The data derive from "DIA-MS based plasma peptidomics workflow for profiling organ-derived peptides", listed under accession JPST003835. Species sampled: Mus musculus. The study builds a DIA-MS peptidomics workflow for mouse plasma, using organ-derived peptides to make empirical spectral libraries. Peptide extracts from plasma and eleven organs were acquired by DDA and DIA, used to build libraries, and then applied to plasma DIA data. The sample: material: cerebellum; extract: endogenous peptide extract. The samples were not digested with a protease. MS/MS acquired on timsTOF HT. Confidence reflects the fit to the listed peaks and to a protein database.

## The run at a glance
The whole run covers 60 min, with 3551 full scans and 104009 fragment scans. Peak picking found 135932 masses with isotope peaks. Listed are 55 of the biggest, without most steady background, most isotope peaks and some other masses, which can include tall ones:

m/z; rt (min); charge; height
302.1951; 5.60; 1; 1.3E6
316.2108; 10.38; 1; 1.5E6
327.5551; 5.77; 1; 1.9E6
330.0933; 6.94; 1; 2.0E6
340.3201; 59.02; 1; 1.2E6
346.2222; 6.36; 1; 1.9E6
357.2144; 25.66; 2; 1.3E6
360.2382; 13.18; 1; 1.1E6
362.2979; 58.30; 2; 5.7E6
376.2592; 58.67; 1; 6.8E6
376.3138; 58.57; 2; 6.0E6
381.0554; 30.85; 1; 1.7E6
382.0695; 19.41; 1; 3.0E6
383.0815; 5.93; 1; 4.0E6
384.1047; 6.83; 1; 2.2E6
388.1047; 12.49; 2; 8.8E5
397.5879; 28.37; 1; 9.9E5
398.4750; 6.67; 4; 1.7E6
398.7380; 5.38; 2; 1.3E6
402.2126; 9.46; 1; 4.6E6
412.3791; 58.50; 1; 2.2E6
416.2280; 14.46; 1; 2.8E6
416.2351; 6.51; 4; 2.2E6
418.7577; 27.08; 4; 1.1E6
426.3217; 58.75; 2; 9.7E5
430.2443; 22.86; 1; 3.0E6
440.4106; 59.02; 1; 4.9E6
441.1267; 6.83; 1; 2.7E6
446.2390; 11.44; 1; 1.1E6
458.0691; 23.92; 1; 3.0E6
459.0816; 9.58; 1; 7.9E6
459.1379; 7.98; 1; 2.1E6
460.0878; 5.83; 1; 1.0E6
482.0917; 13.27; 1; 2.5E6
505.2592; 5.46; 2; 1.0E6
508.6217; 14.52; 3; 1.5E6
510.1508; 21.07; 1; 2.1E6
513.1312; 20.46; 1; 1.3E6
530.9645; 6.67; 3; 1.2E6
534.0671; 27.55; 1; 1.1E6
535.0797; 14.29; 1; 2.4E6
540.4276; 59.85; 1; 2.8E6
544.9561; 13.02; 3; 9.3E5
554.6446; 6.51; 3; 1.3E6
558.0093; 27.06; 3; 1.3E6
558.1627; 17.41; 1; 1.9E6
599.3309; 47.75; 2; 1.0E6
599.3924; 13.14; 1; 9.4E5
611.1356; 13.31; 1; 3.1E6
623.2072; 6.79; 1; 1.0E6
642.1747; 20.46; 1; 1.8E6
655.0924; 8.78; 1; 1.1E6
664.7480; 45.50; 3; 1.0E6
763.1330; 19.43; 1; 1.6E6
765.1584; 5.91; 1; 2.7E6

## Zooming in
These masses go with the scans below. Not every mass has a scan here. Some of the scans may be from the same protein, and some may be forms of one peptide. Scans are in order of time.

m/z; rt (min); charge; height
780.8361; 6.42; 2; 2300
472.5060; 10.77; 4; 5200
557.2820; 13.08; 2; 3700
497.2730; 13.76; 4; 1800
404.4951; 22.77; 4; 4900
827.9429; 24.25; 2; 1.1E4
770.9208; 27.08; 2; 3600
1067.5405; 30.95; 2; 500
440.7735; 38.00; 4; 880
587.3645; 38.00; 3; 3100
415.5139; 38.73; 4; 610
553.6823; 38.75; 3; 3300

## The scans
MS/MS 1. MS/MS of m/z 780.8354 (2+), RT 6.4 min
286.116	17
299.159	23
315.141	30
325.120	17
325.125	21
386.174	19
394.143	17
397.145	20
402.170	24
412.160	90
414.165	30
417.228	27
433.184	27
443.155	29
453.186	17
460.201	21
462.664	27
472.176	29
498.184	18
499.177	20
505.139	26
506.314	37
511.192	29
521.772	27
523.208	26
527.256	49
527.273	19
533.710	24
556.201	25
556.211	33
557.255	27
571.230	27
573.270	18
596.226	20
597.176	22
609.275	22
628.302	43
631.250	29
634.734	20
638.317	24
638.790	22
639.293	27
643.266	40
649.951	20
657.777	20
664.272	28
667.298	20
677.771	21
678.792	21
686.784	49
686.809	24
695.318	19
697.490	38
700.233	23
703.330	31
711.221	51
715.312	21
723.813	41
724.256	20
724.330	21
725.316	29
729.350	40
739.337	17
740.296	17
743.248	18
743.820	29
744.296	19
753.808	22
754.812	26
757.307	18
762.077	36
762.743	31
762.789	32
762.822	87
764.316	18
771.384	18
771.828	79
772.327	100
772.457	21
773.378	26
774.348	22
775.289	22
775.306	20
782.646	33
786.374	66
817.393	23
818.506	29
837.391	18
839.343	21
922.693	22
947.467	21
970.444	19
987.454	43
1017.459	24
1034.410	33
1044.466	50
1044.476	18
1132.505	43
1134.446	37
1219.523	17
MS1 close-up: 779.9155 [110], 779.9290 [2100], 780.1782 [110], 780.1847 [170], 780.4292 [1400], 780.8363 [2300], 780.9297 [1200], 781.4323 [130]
First choice: GGGGGGSSGGGSGTTGGHSGL
Certainty: 99%
Assigned peaks: 527.256 y6+; 628.302 y7+; 729.350 y8+; 786.374 y9+; 987.454 y12+; 1044.466 y13+; 723.813 y19++; 286.116 b5+; 631.250 b10+; 775.289 b12+; 1034.410 b15+; 643.266 b18++; 686.784 b19++; 557.255 y14-H2O++; 657.777 y17-H2O++; 325.125 b6-H2O+; 412.160 b7-H2O+; 556.211 b9-H2O+; 677.771 b19-H2O++; 771.828 p-H2O++; 772.327 p-NH3++

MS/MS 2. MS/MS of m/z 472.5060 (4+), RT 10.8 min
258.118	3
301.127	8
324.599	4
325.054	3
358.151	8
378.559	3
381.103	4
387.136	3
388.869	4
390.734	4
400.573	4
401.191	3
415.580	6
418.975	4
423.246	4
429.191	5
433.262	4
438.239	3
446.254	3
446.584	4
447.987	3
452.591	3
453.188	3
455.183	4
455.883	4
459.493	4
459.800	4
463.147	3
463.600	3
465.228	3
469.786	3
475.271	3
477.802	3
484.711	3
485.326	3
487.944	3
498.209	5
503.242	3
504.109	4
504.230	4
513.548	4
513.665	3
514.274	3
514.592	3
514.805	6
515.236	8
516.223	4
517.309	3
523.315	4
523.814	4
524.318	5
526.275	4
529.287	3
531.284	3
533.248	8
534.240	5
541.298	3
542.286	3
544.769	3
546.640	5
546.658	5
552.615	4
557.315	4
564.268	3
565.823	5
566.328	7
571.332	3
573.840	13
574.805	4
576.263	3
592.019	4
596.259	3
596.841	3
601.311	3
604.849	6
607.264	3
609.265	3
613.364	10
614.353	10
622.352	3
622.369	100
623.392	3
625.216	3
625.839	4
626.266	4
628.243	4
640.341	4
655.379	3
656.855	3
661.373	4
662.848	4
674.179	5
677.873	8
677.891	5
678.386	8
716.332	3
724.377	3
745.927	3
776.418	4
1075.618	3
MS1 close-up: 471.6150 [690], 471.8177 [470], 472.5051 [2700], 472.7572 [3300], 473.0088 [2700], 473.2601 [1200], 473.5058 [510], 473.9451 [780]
First choice: YHGASQPTQTKRRLML
Certainty: 99%
Assigned peaks: 523.315 y8++; 573.840 y9++; 622.369 y10++; 301.127 b2+; 358.151 b3+; 429.191 b4+; 516.223 b5+; 542.286 b14+++; 514.805 y8-NH3++; 613.364 y10-H2O++; 677.891 y11-NH3++; 498.209 b5-H2O+; 626.266 b6-H2O+; 401.191 a4+; 523.814 y8++ M+1

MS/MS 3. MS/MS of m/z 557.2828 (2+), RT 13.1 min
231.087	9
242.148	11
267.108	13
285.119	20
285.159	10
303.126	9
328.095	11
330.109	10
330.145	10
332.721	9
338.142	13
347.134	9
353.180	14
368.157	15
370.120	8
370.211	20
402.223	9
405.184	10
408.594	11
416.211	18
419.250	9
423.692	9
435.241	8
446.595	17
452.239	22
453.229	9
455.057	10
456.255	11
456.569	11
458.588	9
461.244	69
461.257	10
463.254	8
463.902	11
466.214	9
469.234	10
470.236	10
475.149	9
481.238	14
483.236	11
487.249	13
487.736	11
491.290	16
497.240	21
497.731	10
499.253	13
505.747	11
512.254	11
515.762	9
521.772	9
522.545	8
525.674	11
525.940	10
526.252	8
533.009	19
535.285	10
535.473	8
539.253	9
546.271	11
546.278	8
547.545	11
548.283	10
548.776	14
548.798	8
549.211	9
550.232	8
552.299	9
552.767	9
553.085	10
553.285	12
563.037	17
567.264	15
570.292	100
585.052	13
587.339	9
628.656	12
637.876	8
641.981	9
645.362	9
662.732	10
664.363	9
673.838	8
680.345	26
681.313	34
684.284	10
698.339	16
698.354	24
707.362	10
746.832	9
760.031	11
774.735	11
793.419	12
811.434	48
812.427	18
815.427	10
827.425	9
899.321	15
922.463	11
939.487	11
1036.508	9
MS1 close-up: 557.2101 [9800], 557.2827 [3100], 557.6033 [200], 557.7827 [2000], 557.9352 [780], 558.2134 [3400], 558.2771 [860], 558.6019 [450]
First choice: SSQLQAEHTL
Certainty: 98%
Assigned peaks: 370.211 y3+; 499.253 y4+; 570.292 y5+; 698.354 y6+; 811.434 y7+; 939.487 y8+; 303.126 b3+; 416.211 b4+; 481.238 y4-H2O+; 680.345 y6-H2O+; 681.313 y6-NH3+; 793.419 y7-H2O+; 922.463 y8-NH3+; 461.244 y8-H2O++; 285.119 b3-H2O+; 526.252 b5-H2O+; 548.283 p-H2O++; 548.776 p-NH3++; 368.157 EHT internal

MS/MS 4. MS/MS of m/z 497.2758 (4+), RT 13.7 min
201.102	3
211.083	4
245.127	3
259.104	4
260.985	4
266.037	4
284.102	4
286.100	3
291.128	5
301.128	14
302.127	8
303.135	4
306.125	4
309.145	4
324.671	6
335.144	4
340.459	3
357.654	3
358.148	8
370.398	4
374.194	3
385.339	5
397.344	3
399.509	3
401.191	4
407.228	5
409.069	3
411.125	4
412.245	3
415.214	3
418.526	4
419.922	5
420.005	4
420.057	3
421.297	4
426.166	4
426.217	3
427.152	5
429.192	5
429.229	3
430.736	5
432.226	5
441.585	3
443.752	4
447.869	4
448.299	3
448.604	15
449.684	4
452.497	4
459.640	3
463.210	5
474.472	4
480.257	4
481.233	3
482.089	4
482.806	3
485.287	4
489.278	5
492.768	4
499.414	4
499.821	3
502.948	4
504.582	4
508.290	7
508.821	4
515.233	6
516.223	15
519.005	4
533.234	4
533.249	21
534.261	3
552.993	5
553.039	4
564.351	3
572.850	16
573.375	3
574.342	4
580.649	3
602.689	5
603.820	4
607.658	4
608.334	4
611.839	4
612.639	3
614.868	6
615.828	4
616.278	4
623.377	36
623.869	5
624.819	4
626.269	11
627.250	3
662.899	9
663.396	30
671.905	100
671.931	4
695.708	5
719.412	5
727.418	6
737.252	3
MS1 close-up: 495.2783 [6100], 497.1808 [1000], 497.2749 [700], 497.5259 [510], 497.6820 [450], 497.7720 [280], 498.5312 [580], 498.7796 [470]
Compared with scan 2, this peptide measures about 99.08 Da heavier. Shared peaks include scan 2's b2+, b3+, b4+ and b5+. Moved by the same mass, divided by the ion's charge: scan 2's y8++ to 572.850 (y9++ here), y9++ to 623.377 (y10++ here), y10++ to 671.905 (y11++ here).
First choice: YHGASQPTQTKRRLMLV
Certainty: 99%
Assigned peaks: 508.821 y8++; 572.850 y9++; 623.377 y10++; 671.905 y11++; 608.334 y16+++; 301.128 b2+; 358.148 b3+; 429.192 b4+; 516.223 b5+; 499.821 y8-H2O++; 614.868 y10-NH3++; 662.899 y11-H2O++; 663.396 y11-NH3++; 727.418 y12-NH3++; 626.269 b6-H2O+; 627.250 b6-NH3+; 401.191 a4+; 492.768 p-H2O++++

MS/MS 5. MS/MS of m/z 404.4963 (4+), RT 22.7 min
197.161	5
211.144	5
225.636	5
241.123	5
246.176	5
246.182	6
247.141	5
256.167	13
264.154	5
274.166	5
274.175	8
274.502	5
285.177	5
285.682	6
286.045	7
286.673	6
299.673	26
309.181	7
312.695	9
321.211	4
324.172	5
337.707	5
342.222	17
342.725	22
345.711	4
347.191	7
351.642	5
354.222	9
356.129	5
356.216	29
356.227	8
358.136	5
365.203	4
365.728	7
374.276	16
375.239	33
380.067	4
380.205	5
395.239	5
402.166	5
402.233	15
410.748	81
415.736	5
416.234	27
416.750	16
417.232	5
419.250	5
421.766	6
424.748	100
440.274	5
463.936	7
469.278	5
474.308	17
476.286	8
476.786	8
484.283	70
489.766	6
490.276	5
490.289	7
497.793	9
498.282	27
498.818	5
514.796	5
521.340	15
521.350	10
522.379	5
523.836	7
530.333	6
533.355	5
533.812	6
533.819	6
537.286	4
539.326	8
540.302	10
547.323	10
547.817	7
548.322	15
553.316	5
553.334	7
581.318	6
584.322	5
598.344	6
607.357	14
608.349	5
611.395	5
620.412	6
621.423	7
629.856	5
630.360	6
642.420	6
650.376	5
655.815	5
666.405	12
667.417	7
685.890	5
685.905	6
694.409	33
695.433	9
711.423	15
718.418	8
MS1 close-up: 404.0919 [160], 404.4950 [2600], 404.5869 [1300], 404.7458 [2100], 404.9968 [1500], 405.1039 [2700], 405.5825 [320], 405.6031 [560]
First choice: (ac)-ATRRALHFVFKVK
Certainty: 99%
Assigned peaks: 246.182 y2+; 374.276 y3+; 521.340 y4+; 620.412 y5+; 264.154 b4++; 598.344 b5+; 299.673 b5++; 711.423 b6+; 356.216 b6++; 424.748 b7++; 498.282 b8++; 547.817 b9++; 490.289 b12+++; 581.318 b5-NH3+; 694.409 b6-NH3+; 415.736 b7-H2O++; 416.234 b7-NH3++; 489.766 b8-NH3++; 375.239 VFK internal; 474.308 VFKV internal

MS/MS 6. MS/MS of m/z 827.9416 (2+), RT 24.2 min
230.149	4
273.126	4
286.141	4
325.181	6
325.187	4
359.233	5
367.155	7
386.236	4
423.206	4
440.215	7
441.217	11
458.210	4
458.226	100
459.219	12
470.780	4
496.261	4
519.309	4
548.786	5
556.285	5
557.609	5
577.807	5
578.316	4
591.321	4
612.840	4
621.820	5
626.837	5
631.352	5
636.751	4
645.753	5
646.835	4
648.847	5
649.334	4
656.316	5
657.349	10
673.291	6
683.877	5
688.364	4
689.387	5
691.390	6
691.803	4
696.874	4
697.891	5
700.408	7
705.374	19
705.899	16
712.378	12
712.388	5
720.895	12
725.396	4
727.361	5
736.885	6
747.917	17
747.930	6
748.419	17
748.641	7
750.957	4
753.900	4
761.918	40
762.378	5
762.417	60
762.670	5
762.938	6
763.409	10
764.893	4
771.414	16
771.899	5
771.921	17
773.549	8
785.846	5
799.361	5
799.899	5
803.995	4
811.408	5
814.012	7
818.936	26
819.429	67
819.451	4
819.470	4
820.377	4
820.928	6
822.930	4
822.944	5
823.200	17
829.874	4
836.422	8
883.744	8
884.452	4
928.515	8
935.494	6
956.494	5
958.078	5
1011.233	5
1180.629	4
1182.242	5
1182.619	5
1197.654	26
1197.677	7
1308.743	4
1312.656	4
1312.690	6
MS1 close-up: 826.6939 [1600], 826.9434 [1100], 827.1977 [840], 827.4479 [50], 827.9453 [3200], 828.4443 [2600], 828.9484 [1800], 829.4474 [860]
First choice: (ac)-ATKDPTAVERANLLN
Certainty: 99%
Assigned peaks: 359.233 y3+; 700.408 y6+; 928.515 y8+; 1197.654 y11+; 1312.690 y12+; 720.895 y13++; 771.414 y14++; 458.226 b4+; 656.316 b6+; 727.361 b7+; 556.285 b10++; 1182.619 b11+; 705.374 b13++; 761.918 b14++; 1180.629 y11-NH3+; 712.378 y13-NH3++; 762.417 y14-H2O++; 325.187 b3-H2O+; 440.215 b4-H2O+; 818.936 p-H2O++; 819.429 p-NH3++; 230.149 TK internal; 771.921 y14++ M+1

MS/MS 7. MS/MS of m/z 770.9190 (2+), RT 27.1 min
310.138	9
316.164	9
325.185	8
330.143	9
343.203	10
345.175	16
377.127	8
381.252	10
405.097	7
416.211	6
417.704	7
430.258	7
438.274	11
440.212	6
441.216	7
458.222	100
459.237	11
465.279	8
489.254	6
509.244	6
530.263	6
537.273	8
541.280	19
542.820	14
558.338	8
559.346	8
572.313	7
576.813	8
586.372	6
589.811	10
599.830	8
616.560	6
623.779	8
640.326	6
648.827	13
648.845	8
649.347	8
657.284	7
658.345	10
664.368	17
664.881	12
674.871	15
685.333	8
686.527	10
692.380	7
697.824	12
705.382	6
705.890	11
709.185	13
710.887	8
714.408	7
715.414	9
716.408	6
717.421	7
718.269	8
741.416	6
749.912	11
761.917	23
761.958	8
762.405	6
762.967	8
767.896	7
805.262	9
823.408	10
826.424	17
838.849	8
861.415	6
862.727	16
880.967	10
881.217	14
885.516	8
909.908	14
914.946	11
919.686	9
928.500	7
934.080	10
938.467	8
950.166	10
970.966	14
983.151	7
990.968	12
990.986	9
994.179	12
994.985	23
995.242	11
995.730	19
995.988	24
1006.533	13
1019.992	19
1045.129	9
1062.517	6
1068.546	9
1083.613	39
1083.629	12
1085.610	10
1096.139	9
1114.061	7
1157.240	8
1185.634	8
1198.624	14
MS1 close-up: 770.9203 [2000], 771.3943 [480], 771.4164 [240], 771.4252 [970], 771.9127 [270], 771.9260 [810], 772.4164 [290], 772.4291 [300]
Against scan 6, the neutral mass is about 114.05 Da lighter. Recurring here: that scan's b4+ and b13++. Shifted by that mass, divided by the ion's charge: scan 6's y6+ to 586.372 (y5+ here), y11+ to 1083.613 (y10+ here), y12+ to 1198.624 (y11+ here), y14++ to 714.408 (y13++ here).
First choice: (ac)-ATKDPTAVERANLL
Certainty: 99%
Assigned peaks: 430.258 y4+; 586.372 y5+; 715.414 y6+; 885.516 y8+; 1083.613 y10+; 1198.624 y11+; 599.830 y11++; 714.408 y13++; 343.203 b3+; 458.222 b4+; 826.424 b8+; 648.827 b12++; 705.382 b13++; 705.890 y13-NH3++; 325.185 b3-H2O+; 440.212 b4-H2O+; 537.273 b5-H2O+; 640.326 b12-NH3++; 761.917 p-H2O++; 762.405 p-NH3++; 345.175 TKD internal

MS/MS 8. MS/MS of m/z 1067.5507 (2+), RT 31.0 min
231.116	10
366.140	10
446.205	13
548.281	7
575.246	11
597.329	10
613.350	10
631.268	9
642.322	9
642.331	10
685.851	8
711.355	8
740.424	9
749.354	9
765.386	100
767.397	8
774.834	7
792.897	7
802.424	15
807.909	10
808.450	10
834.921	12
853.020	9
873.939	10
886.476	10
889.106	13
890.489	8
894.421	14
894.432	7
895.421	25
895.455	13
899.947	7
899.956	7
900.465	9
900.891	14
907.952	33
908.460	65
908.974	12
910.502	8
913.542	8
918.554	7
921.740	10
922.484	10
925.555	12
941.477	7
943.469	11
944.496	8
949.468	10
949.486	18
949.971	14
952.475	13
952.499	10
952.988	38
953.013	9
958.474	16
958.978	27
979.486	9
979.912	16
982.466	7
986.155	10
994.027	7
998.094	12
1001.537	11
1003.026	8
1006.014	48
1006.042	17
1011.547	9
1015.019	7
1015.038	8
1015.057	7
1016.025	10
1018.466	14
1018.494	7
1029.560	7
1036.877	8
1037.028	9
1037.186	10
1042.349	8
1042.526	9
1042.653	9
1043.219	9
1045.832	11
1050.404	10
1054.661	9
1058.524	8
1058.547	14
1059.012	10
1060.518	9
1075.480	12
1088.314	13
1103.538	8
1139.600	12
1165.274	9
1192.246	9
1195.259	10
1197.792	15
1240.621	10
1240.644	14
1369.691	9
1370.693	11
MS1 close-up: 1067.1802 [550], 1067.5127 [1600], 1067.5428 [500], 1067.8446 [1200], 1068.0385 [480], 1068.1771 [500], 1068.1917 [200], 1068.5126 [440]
First choice: VMPSPKVSDTVVEPYNATLS
Certainty: 90%
Assigned peaks: 765.386 y7+; 894.421 y8+; 952.475 y18++; 231.116 b2+; 941.477 b9+; 1042.526 b10+; 1240.644 b12+; 1369.691 b13+; 907.952 b17++; 958.474 b18++; 1015.019 b19++; 895.455 y17-NH3++; 943.469 y18-H2O++; 808.450 b8-H2O+; 949.468 b18-H2O++; 949.971 b18-NH3++; 1006.014 b19-H2O++; 1058.524 p-H2O++; 1059.012 p-NH3++; 446.205 PYNA internal; 908.460 b17++ M+1; 958.978 b18++ M+1; 1370.693 b13+ M+1

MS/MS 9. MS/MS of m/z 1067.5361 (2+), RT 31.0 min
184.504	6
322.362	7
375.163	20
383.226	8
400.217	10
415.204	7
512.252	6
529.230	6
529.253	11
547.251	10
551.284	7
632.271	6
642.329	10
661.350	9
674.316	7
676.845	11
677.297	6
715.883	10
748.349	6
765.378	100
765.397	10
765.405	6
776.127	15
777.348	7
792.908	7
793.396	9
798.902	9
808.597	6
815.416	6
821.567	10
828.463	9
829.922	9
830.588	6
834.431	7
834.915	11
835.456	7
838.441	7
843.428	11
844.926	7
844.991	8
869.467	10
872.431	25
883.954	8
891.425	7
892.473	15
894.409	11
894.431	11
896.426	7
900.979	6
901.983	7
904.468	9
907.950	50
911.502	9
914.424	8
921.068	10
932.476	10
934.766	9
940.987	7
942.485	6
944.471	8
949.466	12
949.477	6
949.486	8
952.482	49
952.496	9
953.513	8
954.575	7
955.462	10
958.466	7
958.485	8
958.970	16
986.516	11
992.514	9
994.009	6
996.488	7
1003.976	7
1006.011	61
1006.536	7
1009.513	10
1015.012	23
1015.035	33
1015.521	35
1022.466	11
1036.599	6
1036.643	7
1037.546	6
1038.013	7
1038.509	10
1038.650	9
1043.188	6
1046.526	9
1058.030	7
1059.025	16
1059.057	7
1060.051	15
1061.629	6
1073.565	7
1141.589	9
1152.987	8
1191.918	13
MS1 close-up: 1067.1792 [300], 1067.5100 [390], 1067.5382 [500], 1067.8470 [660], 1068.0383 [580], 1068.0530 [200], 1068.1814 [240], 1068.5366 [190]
The same precursor as scan 8 and at about the same time. Recurring here: scan 8's b17++, b18++, b19++, y7+, y8+ and y18++.
First choice: VMPSPKVSDTVVEPYNATLS
Certainty: 99%
Assigned peaks: 765.378 y7+; 894.431 y8+; 952.482 y18++; 415.204 b4+; 512.252 b5+; 1141.589 b11+; 815.416 b15++; 872.431 b16++; 907.950 b17++; 958.485 b18++; 1015.012 b19++; 748.349 y7-NH3+; 676.845 b13-NH3++; 949.477 b18-H2O++; 1006.011 b19-H2O++; 1059.025 p-NH3++; 375.163 PYN internal; 400.217 NATL internal; 547.251 PYNAT internal; 1015.521 b19++ M+1

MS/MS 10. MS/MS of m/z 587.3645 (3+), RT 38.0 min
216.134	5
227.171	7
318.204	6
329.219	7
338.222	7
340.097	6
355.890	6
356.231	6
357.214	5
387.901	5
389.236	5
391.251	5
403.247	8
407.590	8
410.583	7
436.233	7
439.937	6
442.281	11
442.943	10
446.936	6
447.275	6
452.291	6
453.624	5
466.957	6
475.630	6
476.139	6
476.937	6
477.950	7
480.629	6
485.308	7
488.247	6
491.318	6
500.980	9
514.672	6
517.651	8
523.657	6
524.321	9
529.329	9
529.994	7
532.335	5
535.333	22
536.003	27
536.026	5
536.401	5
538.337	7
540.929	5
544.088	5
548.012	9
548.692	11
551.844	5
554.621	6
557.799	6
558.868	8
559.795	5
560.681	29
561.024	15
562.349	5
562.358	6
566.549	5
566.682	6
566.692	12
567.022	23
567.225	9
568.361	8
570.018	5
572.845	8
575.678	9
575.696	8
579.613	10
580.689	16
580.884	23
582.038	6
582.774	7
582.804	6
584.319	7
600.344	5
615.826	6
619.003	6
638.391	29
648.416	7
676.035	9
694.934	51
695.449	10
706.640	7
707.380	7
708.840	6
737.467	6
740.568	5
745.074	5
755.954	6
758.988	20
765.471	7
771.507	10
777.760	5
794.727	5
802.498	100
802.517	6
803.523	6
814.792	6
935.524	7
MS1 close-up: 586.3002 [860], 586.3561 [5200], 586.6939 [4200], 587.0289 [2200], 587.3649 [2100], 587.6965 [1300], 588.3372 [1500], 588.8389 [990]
First choice: GVSKLDILYRRLLLT
Certainty: 99%
Assigned peaks: 771.507 y6+; 580.884 y9++; 638.391 y10++; 694.934 y11++; 758.988 y12++; 802.498 y13++; 535.333 y13+++; 568.361 y14+++; 485.308 b5+; 600.344 b6+; 357.214 b7++; 755.954 b13-NH3++; 216.134 a3+; 329.219 SKL internal

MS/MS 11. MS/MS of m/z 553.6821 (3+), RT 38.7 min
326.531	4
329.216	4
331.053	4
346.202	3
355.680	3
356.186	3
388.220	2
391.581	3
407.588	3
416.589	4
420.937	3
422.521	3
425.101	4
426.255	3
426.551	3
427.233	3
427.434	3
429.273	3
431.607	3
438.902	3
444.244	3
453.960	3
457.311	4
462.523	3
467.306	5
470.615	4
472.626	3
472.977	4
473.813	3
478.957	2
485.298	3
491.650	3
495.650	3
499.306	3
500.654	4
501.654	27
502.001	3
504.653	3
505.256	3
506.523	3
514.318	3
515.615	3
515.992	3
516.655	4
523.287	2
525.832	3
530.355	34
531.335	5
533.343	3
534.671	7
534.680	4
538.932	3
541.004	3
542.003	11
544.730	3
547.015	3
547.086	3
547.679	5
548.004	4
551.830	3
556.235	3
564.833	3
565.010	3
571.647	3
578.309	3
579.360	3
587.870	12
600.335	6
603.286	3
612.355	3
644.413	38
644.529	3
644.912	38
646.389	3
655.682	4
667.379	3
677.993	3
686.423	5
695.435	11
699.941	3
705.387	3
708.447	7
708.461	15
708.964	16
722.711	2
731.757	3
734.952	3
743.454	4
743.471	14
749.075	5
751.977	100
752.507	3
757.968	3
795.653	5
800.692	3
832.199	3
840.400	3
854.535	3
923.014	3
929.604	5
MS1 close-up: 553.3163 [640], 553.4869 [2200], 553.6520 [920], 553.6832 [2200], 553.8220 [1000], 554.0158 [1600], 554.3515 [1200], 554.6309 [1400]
Against scan 10, this peptide measures about 101.05 Da lighter. Recurring here: that scan's b6+. Shifted by that mass, divided by the ion's charge: that scan's y9++ to 530.355 (y8++ here), y10++ to 587.870 (y9++ here), y11++ to 644.413 (y10++ here), y12++ to 708.461 (y11++ here), y13++ to 751.977 (y12++ here).
First choice: GVSKLDILYRRLLL
Certainty: 90%
Assigned peaks: 473.813 y7++; 530.355 y8++; 587.870 y9++; 644.413 y10++; 708.461 y11++; 751.977 y12++; 501.654 y12+++; 534.680 y13+++; 600.335 b6+; 929.604 y7-NH3+; 579.360 y9-NH3++; 699.941 y11-NH3++; 743.454 y12-NH3++; 547.679 p-H2O+++; 548.004 p-NH3+++; 329.216 SKL internal; 444.244 SKLD internal; 644.912 y10++ M+1; 708.964 y11++ M+1

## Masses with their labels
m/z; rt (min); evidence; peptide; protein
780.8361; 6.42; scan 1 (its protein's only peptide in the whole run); GGGGGGSSGGGSGTTGGHSGL; Zic2 (rests on one peptide)
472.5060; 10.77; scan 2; YHGASQPTQTKRRLML; Micu1
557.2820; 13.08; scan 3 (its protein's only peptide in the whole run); SSQLQAEHTL; Arhgap35 (rests on one peptide)
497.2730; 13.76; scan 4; YHGASQPTQTKRRLMLV; Micu1
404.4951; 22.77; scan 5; (ac)-ATRRALHFVFKVK; Glod4
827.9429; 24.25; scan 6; (ac)-ATKDPTAVERANLLN; Rufy2
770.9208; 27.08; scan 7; (ac)-ATKDPTAVERANLL; Rufy2
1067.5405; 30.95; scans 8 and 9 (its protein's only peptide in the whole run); VMPSPKVSDTVVEPYNATLS; Tubb2a (or a close relative) (rests on one peptide)
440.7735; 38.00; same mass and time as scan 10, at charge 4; GVSKLDILYRRLLLT; Abhd18
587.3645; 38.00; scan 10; GVSKLDILYRRLLLT; Abhd18
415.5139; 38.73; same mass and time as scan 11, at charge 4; GVSKLDILYRRLLL; Abhd18
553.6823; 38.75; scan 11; GVSKLDILYRRLLL; Abhd18

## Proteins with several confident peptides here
- Scans 2 and 4: 2 peptides of Calcium uptake protein 1, mitochondrial (Micu1, Q8VCX5). These scans cover residues 20-36 of its 477 residues.
- Scans 6 and 7: 2 peptides of RUN and FYVE domain-containing protein 2 (Rufy2, Q8R4C2). These scans cover residues 2-16 of its 606 residues.
- Scans 10 and 11: 2 peptides of Protein ABHD18 (Abhd18, Q8C1A9). These scans cover residues 2-16 of its 464 residues.